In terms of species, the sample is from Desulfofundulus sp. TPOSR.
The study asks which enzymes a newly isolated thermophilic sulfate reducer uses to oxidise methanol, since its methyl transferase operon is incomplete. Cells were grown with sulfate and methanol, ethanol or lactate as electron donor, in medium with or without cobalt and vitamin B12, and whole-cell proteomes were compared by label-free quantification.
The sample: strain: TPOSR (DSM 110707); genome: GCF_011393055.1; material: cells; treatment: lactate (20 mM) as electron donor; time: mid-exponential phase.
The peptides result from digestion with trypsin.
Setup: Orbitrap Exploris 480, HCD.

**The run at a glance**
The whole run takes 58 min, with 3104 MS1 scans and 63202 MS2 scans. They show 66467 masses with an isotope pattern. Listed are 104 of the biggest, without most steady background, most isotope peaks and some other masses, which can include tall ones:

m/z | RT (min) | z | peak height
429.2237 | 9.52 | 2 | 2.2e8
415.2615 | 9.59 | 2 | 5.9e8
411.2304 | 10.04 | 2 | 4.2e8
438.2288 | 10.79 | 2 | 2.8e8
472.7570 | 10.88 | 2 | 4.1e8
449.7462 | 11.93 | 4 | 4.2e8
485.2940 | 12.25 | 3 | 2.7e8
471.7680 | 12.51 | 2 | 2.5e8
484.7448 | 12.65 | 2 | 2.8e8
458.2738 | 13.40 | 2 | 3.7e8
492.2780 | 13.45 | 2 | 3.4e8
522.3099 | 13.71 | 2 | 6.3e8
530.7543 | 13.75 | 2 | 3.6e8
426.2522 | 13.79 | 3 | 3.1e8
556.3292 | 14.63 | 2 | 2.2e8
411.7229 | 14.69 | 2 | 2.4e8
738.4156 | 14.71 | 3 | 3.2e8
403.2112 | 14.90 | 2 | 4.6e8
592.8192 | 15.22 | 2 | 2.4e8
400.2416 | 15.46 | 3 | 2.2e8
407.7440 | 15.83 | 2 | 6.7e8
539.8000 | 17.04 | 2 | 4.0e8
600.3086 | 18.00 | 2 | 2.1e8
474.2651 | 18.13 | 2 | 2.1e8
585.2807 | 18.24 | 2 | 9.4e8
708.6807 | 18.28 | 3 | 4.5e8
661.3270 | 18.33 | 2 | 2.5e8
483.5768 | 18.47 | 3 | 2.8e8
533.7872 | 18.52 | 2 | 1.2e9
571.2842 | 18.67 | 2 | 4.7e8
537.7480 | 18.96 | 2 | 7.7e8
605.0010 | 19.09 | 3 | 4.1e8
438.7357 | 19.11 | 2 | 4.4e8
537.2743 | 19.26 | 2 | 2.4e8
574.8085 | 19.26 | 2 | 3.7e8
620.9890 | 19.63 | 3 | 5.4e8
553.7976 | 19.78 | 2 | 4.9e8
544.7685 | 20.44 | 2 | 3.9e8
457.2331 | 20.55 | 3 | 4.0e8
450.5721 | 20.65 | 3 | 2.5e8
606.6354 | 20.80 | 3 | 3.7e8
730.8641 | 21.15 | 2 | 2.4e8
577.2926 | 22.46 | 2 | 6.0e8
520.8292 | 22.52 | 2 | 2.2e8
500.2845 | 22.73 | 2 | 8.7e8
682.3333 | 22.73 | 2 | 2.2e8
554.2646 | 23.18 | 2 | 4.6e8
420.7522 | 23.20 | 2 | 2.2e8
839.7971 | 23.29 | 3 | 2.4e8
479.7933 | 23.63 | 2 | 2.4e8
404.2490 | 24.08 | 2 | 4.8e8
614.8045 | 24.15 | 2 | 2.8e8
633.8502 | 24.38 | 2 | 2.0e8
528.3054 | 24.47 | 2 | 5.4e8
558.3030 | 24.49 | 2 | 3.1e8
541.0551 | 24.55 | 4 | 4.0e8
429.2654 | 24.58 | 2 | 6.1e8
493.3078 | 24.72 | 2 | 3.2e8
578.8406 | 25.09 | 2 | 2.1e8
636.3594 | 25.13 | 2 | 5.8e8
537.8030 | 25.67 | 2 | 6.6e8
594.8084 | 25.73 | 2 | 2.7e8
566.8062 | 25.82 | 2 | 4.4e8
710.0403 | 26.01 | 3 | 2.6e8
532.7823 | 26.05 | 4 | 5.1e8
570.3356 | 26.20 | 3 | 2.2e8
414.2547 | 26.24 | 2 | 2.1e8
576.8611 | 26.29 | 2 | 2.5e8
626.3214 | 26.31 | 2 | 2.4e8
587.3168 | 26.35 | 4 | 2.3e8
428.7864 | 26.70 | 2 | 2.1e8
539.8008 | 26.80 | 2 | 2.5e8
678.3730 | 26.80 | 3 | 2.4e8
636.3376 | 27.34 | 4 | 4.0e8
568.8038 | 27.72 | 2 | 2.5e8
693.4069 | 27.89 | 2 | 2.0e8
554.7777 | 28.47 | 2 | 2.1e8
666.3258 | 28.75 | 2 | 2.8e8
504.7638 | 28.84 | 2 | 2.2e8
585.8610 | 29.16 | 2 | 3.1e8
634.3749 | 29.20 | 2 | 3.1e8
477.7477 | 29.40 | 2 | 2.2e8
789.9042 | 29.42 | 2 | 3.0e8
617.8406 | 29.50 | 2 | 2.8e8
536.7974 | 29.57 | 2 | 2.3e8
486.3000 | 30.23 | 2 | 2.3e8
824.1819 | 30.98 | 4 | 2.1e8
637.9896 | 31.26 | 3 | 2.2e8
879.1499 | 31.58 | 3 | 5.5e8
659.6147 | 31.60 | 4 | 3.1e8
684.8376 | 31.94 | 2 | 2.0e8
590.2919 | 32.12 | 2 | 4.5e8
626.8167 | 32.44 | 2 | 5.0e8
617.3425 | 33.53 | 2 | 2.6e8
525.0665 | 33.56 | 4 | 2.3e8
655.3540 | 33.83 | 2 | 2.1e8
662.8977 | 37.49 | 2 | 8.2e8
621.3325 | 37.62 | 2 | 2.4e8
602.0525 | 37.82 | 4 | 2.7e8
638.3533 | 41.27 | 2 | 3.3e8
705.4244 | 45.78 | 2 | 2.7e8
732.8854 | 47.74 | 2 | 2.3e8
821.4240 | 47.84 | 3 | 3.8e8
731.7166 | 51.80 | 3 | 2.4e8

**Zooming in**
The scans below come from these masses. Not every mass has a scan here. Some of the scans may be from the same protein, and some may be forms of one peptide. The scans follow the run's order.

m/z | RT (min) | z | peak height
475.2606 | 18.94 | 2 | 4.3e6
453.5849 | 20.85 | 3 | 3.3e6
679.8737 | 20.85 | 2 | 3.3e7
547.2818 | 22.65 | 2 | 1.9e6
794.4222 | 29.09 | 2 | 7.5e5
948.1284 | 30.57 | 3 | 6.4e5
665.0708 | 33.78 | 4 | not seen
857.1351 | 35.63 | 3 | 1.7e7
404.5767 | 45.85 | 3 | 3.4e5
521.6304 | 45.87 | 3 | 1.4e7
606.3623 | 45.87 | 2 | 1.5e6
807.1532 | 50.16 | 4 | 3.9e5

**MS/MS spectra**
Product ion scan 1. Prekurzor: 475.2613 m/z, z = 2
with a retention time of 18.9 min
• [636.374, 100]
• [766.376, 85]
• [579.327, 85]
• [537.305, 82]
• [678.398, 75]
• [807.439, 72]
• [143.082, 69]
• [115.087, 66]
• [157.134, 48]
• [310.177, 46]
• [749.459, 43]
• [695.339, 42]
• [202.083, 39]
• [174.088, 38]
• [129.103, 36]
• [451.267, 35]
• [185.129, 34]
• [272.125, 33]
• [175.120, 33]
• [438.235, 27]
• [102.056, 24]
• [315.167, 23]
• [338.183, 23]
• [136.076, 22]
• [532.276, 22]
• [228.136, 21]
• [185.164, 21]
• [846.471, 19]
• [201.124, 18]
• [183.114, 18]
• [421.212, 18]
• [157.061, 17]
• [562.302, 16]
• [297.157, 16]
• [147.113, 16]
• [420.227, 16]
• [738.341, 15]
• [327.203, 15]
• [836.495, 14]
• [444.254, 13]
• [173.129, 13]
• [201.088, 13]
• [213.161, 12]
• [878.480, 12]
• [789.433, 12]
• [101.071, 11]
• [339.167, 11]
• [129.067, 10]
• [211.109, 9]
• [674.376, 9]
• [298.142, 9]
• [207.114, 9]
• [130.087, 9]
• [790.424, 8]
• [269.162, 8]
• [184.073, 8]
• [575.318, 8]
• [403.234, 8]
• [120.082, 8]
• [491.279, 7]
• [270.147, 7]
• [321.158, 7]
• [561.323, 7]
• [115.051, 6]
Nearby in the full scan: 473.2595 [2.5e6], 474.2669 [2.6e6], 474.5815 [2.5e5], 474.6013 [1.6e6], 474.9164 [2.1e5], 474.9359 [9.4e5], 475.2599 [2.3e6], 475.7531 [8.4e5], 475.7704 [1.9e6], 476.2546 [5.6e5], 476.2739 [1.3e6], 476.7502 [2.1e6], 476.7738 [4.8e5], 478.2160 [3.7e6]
Peak labels:
175.120,y1 +R
338.183,y2 +Y
451.267,y3 +L
579.327,y4 +Q
678.398,y5 +V
807.439,y6 +E
878.480,y7 +A
143.082,b2 +AA
272.125,b3 +E
321.158,y2-NH3
562.302,y4-NH3
789.433,y6-H2O
115.087,a2
101.071,Imm-Q
102.056,Imm-E
136.076,Imm-Y
Assignment: AAEVQLYR
How sure: 0.99
Alternative assignments: -
From: Transcriptional pleiotropic regulator of transition state genes (SAMN02745219_02111, A0A1M6HUV3, Desulfofundulus thermosubterraneus)

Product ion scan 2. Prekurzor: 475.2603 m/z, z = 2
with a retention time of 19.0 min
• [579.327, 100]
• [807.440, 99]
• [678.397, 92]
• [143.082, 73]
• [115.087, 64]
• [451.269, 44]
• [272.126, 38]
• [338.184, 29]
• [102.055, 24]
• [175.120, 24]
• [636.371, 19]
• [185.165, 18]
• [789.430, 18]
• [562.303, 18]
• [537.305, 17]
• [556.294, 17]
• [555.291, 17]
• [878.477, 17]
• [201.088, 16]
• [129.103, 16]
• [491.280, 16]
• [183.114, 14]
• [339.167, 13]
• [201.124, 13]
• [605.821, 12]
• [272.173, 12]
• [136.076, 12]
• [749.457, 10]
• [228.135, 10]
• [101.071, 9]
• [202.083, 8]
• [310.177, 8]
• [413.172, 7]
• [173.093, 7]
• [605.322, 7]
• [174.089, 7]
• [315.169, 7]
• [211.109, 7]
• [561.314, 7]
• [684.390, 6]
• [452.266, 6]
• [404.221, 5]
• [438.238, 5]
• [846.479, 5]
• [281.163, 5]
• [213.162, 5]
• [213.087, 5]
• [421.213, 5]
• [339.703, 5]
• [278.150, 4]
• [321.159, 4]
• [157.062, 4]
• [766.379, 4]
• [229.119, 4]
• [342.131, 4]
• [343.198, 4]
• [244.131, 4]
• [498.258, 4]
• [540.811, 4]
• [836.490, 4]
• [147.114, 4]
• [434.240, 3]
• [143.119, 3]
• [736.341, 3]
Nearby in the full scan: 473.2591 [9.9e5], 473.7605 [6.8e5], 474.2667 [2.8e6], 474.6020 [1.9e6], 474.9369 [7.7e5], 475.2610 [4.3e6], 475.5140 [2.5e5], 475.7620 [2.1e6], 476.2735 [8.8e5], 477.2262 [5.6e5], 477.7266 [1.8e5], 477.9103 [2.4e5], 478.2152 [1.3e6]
The same precursor as scan 1 and at about the same time. The peaks in common include that scan's b3, y1, y2, y3, y4, y5, y6 and y7.
Peak labels:
175.120,y1 +R
338.184,y2 +Y
451.269,y3 +L
579.327,y4 +Q
678.397,y5 +V
339.703,y5^2
807.440,y6 +E
404.221,y6^2
878.477,y7 +A
143.082,b2 +AA
272.126,b3 +E
321.159,y2-NH3
434.240,y3-NH3
561.314,y4-H2O
562.303,y4-NH3
789.430,y6-H2O
115.087,a2
244.131,a3
173.093,internal-AE-CO
201.088,internal-AE
201.124,internal-EV-CO
211.109,internal-EV-H2O
228.135,internal-VQ
229.119,internal-EV
101.071,Imm-Q
102.055,Imm-E
136.076,Imm-Y
Assignment: AAEVQLYR
How sure: 0.99
Alternative assignments: -
From: Transcriptional pleiotropic regulator of transition state genes (SAMN02745219_02111, A0A1M6HUV3, Desulfofundulus thermosubterraneus)

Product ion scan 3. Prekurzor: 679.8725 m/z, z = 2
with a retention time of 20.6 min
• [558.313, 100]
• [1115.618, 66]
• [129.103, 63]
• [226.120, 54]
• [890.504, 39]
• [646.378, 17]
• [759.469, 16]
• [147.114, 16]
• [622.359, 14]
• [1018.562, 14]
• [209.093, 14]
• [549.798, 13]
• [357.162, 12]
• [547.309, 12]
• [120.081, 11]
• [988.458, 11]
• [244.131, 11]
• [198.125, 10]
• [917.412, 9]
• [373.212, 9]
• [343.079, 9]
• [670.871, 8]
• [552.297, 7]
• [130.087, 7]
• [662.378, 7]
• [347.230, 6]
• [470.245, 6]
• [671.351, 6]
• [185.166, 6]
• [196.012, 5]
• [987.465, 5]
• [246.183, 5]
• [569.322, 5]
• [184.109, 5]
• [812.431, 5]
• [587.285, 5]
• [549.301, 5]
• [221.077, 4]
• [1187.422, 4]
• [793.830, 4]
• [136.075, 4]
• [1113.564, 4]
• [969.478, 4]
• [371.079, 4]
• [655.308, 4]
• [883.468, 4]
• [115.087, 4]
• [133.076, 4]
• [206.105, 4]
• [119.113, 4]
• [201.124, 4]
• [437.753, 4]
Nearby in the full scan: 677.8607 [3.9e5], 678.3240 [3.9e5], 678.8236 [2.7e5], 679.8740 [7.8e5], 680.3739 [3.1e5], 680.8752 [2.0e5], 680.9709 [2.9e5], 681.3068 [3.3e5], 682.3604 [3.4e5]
Peak labels:
147.114,y1 +K
246.183,y2 +V
347.230,y3 +T
547.309,y5 +AE
646.378,y6 +V
759.469,y7 +I
812.431,b7
883.468,b8 +A
1113.564,b10 +ET
129.103,y1-H2O
130.087,y1-NH3
670.871,prec-H2O^2
671.351,prec-NH3^2
Assignment: [Acetyl]-GKPQM[Oxidation]IVAETVK
How sure: 0.50
Alternative assignments: GK[Acetyl]P[Oxidation]QMIVAETVK [0.20]; GK[Acetyl]PQM[Oxidation]IVAETVK [0.10]; none of these [0.20]
From: a variant or close relative of Transketolase (SAMN02745219_00565, A0A1M6C1U9, Desulfofundulus thermosubterraneus), if the peptide is right

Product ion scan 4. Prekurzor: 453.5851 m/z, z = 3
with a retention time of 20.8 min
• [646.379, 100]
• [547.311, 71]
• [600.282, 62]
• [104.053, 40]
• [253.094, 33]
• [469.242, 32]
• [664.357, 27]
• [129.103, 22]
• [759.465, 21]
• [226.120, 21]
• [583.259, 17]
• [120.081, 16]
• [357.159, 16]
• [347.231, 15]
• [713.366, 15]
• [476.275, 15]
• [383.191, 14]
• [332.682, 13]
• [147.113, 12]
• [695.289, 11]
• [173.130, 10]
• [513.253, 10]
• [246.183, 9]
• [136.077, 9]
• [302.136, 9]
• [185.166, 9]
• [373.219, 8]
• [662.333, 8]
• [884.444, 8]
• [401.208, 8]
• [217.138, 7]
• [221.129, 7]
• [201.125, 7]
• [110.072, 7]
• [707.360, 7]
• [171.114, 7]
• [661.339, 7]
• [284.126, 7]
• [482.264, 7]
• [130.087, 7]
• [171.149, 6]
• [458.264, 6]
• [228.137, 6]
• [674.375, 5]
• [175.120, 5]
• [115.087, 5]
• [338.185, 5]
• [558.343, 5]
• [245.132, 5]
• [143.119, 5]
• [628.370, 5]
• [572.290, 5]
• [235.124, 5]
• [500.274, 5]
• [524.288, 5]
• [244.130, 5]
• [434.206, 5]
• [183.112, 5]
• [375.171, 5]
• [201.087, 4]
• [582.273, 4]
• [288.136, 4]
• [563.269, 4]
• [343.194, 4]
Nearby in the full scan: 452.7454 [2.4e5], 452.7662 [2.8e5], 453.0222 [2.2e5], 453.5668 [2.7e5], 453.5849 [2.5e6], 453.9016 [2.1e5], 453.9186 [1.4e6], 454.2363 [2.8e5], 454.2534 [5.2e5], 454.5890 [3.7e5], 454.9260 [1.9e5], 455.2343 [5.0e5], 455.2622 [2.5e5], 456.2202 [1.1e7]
Peak labels:
147.113,y1 +K
246.183,y2 +V
347.231,y3 +T
476.275,y4 +E
547.311,y5 +A
646.379,y6 +V
759.465,y7 +I
228.137,b2 +GK[Acetyl]
600.282,b5 +PQM[Oxidation]
713.366,b6 +I
129.103,y1-H2O
130.087,y1-NH3
458.264,y4-H2O
628.370,y6-H2O
582.273,b5-H2O
583.259,b5-NH3
572.290,a5
171.114,internal-VA
173.130,internal-TV-CO
183.112,internal-TV-H2O
201.087,internal-AE
201.125,internal-TV
226.120,internal-PQ
284.126,internal-AET-H2O
302.136,internal-AET
104.053,Imm-M
143.119,Imm-K(ac)
Assignment: GK[Acetyl]PQM[Oxidation]IVAETVK
How sure: 0.95
Alternative assignments: -
From: a variant or close relative of Transketolase (SAMN02745219_00565, A0A1M6C1U9, Desulfofundulus thermosubterraneus)

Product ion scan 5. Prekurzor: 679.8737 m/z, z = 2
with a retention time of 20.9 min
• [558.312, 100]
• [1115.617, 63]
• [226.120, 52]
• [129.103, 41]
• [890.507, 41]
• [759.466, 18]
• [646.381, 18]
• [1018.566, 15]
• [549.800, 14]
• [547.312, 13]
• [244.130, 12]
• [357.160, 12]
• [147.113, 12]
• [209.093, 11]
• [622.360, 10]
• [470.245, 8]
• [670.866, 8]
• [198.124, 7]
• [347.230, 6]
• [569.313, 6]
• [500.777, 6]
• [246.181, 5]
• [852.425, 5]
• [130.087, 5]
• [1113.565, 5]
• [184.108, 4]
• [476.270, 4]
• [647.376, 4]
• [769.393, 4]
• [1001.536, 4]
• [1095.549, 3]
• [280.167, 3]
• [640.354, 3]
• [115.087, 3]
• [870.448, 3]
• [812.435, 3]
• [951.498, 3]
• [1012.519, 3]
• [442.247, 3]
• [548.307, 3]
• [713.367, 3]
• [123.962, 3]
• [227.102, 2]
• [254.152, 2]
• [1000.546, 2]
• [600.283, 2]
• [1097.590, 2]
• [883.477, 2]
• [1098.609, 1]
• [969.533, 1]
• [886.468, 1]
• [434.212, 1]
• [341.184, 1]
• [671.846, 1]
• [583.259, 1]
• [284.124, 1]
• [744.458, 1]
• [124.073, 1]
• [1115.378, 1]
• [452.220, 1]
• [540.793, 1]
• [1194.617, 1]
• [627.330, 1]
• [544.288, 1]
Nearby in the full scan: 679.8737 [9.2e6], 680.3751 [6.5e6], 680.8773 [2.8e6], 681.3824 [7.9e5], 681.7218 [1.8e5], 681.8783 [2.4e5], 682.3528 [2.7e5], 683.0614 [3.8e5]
Same neutral mass as scan 4, at another charge and at about the same time. A modification may sit on another residue here, which would move the fragments between the two sites. Recurring here: that scan's b6, y1, y2, y3, y4, y5, y6 and y7.
Peak labels:
147.113,y1 +K
246.181,y2 +V
347.230,y3 +T
476.270,y4 +E
547.312,y5 +A
646.381,y6 +V
759.466,y7 +I
890.507,y8 +M
1018.566,y9 +Q
341.184,b3 +GK[Acetyl]P[Oxidation]
600.283,b5 +QM
713.367,b6 +I
812.435,b7 +V
883.477,b8 +A
1012.519,b9 +E
1113.565,b10 +T
129.103,y1-H2O
130.087,y1-NH3
1000.546,y9-H2O
1001.536,y9-NH3
500.777,y9-H2O^2
452.220,b4-NH3
583.259,b5-NH3
1095.549,b10-H2O
1194.617,b11-H2O
670.866,prec-H2O^2
Assignment: GK[Acetyl]P[Oxidation]QMIVAETVK
How sure: 0.98
Alternative assignments: -
From: a variant or close relative of Transketolase (SAMN02745219_00565, A0A1M6C1U9, Desulfofundulus thermosubterraneus)

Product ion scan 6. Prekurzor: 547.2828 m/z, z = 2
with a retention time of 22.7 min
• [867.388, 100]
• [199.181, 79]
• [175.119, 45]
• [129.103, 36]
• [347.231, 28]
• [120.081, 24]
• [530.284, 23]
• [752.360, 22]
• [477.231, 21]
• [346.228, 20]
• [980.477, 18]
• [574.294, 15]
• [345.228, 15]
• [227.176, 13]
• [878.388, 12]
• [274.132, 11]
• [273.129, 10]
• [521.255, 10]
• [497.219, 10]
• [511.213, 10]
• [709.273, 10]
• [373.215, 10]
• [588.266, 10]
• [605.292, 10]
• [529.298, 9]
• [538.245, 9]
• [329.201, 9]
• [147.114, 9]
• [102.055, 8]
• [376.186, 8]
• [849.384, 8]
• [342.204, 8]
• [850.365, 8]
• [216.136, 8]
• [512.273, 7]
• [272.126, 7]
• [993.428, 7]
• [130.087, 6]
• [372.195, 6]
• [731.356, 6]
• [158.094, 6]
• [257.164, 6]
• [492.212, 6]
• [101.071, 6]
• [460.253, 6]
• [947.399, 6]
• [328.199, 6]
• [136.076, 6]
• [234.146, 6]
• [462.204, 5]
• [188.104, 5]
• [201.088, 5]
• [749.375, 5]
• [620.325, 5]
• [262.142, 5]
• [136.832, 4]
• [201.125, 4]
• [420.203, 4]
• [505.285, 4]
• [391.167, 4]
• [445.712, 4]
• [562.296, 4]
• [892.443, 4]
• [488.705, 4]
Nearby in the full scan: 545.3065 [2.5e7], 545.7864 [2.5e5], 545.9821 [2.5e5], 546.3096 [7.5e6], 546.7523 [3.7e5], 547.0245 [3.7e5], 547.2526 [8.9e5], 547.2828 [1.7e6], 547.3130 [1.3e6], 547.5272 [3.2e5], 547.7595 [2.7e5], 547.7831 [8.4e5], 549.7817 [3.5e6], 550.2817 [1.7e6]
Peak labels:
147.114,y1 +K
262.142,y2 +D
376.186,y3 +N
477.231,y4 +T
605.292,y5 +Q
752.360,y6 +F
867.388,y7 +D
980.477,y8 +I
227.176,b2 +LI
342.204,b3 +D
129.103,y1-H2O
130.087,y1-NH3
588.266,y5-NH3
849.384,y7-H2O
850.365,y7-NH3
199.181,a2
492.212,internal-DFQT
101.071,Imm-Q
120.081,Imm-F
Assignment: LIDFQTNDK
How sure: 0.99
Alternative assignments: -
From: CoA-substrate-specific enzyme activase, putative (SAMN02745219_02469, A0A1M6J059, Desulfofundulus thermosubterraneus)

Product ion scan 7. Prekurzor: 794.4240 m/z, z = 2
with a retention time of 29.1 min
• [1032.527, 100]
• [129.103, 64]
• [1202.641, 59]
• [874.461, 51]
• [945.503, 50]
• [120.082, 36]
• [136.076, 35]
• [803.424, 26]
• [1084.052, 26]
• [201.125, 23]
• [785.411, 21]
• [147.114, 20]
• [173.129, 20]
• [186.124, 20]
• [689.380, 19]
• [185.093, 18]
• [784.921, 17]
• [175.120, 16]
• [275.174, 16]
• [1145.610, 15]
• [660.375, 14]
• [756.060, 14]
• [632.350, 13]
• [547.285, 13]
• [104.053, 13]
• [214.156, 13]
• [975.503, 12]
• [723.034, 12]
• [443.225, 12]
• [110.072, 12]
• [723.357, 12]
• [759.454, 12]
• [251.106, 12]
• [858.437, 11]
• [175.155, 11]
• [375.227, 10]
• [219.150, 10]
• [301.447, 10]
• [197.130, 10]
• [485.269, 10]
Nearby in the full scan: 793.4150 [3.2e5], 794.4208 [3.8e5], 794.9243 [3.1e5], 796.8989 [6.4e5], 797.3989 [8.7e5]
Peak labels:
175.120,y1 +R
632.350,y6
689.380,y7 +G
803.424,y8 +N
874.461,y9 +A
945.503,y10 +A
1032.527,y11 +S
1145.610,y12 +L
1202.641,y13 +G
201.125,b2 +SL
443.225,b5 +GQG
785.411,b9
173.129,a2
104.053,Imm-M
Assignment: SLGQGLSAANGMALAAR
How sure: 0.99
Alternative assignments: -
From: Transketolase (SAMN02745219_00565, A0A1M6C1U9, Desulfofundulus thermosubterraneus)

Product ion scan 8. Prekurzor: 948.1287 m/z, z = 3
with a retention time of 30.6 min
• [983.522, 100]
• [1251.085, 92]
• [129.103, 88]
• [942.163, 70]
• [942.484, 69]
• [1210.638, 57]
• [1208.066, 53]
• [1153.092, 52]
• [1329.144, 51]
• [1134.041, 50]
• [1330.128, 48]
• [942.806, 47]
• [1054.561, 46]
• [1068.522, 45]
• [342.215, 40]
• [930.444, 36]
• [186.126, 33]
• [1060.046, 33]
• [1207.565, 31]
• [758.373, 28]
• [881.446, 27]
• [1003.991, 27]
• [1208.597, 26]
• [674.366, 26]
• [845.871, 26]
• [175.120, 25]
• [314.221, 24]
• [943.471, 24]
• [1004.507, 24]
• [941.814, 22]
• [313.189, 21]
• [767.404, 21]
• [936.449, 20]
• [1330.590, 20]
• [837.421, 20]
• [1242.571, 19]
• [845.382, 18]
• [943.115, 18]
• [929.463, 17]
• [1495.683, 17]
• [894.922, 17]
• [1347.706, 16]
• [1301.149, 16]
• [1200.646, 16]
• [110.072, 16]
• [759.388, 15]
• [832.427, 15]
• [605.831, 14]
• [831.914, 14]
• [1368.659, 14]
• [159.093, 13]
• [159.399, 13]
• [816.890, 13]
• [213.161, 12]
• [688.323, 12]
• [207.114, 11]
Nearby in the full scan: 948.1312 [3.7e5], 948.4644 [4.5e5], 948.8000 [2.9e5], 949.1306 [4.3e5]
Peak labels: none made
Assignment: none found

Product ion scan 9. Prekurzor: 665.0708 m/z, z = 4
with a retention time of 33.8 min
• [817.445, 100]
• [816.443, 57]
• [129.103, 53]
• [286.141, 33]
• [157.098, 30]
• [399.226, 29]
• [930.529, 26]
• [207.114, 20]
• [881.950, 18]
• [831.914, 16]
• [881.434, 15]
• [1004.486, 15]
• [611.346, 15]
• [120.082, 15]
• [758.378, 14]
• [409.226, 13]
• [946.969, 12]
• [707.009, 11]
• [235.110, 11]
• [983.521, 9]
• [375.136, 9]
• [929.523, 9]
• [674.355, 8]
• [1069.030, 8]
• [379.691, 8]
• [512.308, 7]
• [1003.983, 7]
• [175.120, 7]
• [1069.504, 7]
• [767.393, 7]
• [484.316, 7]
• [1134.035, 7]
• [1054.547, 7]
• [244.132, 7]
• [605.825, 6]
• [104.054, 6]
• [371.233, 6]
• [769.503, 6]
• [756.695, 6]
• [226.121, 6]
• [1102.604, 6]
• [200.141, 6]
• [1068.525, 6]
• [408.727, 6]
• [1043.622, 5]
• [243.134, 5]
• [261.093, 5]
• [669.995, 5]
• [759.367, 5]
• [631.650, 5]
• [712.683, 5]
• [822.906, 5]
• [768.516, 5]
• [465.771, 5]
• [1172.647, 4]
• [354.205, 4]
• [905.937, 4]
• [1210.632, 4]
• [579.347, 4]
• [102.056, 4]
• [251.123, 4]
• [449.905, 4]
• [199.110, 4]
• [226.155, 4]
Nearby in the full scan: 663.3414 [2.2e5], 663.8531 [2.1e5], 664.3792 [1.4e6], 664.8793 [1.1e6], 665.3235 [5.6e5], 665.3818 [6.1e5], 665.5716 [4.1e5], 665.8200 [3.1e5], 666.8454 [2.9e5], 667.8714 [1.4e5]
Peak labels: none made
Assignment: not identified

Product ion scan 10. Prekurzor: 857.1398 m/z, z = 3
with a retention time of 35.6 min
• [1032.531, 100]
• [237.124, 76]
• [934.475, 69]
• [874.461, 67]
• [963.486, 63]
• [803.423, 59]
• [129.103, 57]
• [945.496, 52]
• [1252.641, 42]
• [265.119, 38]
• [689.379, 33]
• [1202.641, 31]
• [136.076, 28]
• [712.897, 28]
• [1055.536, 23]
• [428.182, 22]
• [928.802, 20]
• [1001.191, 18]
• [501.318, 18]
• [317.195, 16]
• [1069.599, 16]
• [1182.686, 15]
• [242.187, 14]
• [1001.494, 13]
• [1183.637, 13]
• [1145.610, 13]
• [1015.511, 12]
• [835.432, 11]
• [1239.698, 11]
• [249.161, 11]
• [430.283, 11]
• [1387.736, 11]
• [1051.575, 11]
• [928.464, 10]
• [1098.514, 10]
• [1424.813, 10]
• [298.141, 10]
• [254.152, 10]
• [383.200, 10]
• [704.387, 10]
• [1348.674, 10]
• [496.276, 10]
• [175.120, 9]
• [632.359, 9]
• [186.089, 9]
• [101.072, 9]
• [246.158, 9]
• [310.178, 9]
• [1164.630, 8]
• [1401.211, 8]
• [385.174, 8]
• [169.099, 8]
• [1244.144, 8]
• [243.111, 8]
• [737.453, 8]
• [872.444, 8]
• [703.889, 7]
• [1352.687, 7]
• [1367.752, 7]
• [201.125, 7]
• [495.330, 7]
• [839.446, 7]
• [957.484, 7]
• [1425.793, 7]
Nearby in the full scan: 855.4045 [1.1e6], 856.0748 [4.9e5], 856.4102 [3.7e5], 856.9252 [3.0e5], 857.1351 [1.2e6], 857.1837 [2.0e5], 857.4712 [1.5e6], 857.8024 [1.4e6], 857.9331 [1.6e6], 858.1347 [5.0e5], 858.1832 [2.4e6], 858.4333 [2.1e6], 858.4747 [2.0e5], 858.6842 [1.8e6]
Compared with scan 7, the neutral mass is about 981.56 Da heavier. The peaks in common include scan 7's y6, y7, y8, y9, y10, y11, y12 and y13. Moved by the same mass: that scan's b2 to 1182.686 (b12 here).
Peak labels:
175.120,y1 +R
246.158,y2 +A
317.195,y3 +A
430.283,y4 +L
501.318,y5 +A
632.359,y6 +M
689.379,y7 +G
803.423,y8 +N
874.461,y9 +A
945.496,y10 +A
1032.531,y11 +S
1145.610,y12 +L
1202.641,y13 +G
1387.736,y15 +GQ
242.187,b2 +KL
495.330,b5 +PGV
737.453,b7 +EL
1069.599,b11
1182.686,b12 +L
1239.698,b13 +G
1367.752,b14 +Q
712.897,b15^2 +G
928.464,y10-NH3
1015.511,y11-NH3
1051.575,b11-H2O
703.889,b15-H2O^2
704.387,b15-NH3^2
186.089,internal-GQ
201.125,internal-LS
243.111,internal-GQG
254.152,internal-PGV
496.276,internal-PGVEL
101.072,Imm-Q
Assignment: KLPGVELSTGSLGQGLSAANGMALAAR
How sure: 0.90
Alternative assignments: -
From: Transketolase (SAMN02745219_00565, A0A1M6C1U9, Desulfofundulus thermosubterraneus)

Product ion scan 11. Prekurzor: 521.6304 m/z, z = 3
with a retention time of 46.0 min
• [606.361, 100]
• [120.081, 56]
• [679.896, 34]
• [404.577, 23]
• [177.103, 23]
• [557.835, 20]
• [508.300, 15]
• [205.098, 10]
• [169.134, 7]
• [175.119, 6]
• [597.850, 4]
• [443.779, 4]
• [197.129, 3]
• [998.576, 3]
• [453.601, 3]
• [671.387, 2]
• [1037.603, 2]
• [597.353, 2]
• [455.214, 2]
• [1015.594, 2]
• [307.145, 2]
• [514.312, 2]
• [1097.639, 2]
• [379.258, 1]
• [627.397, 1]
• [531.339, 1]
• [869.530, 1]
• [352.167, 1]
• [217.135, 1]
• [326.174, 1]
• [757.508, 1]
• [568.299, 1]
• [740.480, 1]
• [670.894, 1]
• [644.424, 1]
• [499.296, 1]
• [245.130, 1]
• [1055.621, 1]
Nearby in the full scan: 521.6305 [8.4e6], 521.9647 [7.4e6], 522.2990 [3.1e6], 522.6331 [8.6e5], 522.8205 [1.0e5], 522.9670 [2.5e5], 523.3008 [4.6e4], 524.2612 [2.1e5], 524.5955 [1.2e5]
Peak labels:
175.119,y1 +R
531.339,y4 +SLR
644.424,y5 +L
757.508,y6 +L
379.258,y6^2
443.779,y7^2 +E
1015.594,y8 +E
508.300,y8^2
557.835,y9^2 +V
606.361,y10^2 +P
404.577,y10^3
679.896,y11^2 +F
453.601,y11^3
205.098,b2 +GF
352.167,b3 +F
514.312,y4-NH3
627.397,y5-NH3
740.480,y6-NH3
869.530,y7-NH3
998.576,y8-NH3
499.296,y8-H2O^2
1097.639,y9-NH3
597.353,y10-H2O^2
597.850,y10-NH3^2
670.894,y11-H2O^2
671.387,y11-NH3^2
177.103,a2
169.134,internal-PV-CO
197.129,internal-PV
217.135,internal-FP-CO
245.130,internal-FP
326.174,internal-PVE
455.214,internal-PVEE
568.299,internal-PVEEL
120.081,Imm-F
Assignment: GFFPVEELLSLRR
How sure: 0.99
Alternative assignments: -
From: Transketolase (SAMN02745219_00565, A0A1M6C1U9, Desulfofundulus thermosubterraneus)

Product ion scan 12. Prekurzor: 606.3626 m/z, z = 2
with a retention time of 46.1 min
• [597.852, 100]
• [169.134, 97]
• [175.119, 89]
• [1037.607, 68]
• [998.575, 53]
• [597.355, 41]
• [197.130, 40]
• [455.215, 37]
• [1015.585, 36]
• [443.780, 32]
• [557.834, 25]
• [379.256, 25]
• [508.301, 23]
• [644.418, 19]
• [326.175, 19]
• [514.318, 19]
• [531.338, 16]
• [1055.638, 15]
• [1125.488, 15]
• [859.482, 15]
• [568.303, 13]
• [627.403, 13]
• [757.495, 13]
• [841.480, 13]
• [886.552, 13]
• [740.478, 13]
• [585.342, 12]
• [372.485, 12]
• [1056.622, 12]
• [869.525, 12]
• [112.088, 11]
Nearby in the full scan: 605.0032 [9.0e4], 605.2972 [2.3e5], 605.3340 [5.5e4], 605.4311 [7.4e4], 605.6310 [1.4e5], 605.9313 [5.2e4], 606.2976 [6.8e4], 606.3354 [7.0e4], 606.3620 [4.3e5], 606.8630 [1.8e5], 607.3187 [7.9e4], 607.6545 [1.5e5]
Compared with scan 11, this peptide measures about 351.16 Da lighter. The two peak together, so the shorter may have broken off the longer in the ion source. Recurring here: that scan's y1, y4, y5, y6^2, y7^2, y8, y8^2 and y9^2.
Peak labels:
175.119,y1 +R
531.338,y4 +SLR
644.418,y5 +L
379.256,y6^2 +L
886.552,y7 +E
443.780,y7^2
1015.585,y8 +E
508.301,y8^2
557.834,y9^2 +V
197.130,b2 +PV
326.175,b3 +E
455.215,b4 +E
568.303,b5 +L
1037.607,b9
514.318,y4-NH3
627.403,y5-NH3
740.478,y6-NH3
869.525,y7-NH3
998.575,y8-NH3
169.134,a2
597.355,prec-H2O^2
597.852,prec-NH3^2
112.088,Imm-R-NH3
Assignment: PVEELLSLRR
How sure: 0.99
Alternative assignments: -
From: Transketolase (SAMN02745219_00565, A0A1M6C1U9, Desulfofundulus thermosubterraneus)

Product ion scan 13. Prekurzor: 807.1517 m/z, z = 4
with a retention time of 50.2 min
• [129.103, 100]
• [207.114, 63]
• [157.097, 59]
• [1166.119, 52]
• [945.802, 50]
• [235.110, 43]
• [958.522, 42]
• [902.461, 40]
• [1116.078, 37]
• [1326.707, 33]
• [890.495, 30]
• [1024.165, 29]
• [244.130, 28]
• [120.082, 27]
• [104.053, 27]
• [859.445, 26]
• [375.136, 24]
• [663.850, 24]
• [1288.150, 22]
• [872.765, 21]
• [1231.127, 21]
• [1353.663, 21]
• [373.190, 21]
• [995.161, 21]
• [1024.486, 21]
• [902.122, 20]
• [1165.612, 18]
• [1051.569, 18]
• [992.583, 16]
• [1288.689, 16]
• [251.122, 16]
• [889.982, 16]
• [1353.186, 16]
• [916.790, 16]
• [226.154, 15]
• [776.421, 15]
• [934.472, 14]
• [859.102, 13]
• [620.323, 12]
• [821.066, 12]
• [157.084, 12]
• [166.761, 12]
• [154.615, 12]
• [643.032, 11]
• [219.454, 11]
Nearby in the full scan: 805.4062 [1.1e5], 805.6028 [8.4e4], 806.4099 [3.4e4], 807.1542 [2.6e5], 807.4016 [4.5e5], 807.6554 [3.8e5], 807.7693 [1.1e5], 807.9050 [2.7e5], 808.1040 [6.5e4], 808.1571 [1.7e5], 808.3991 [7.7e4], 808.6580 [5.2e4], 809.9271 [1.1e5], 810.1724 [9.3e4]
Peak labels: none made
Assignment: none found

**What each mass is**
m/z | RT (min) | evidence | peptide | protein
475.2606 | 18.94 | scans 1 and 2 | AAEVQLYR | Transcriptional pleiotropic regulator of transition state genes (A0A1M6HUV3)
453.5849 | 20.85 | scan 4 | GK[Acetyl]PQM[Oxidation]IVAETVK | a variant or close relative of Transketolase (A0A1M6C1U9)
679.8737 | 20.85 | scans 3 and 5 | GK[Acetyl]P[Oxidation]QMIVAETVK | a variant or close relative of Transketolase (A0A1M6C1U9)
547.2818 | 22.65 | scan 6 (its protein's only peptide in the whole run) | LIDFQTNDK | CoA-substrate-specific enzyme activase, putative (A0A1M6J059) (rests on one peptide)
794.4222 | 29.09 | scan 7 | SLGQGLSAANGMALAAR | Transketolase (A0A1M6C1U9)
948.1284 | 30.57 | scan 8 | unassigned | -
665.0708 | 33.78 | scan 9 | unassigned | -
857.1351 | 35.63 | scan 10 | KLPGVELSTGSLGQGLSAANGMALAAR | Transketolase (A0A1M6C1U9)
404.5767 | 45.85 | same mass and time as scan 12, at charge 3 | PVEELLSLRR | Transketolase (A0A1M6C1U9)
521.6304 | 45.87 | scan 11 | GFFPVEELLSLRR | Transketolase (A0A1M6C1U9)
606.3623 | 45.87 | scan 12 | PVEELLSLRR | Transketolase (A0A1M6C1U9)
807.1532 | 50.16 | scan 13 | unassigned | -

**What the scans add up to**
- Scans 4, 5, 7, 10, 11 and 12: 5 peptides of Transketolase (SAMN02745219_00565, A0A1M6C1U9, Desulfofundulus thermosubterraneus) or of its close relatives. Scan 3 may belong here too.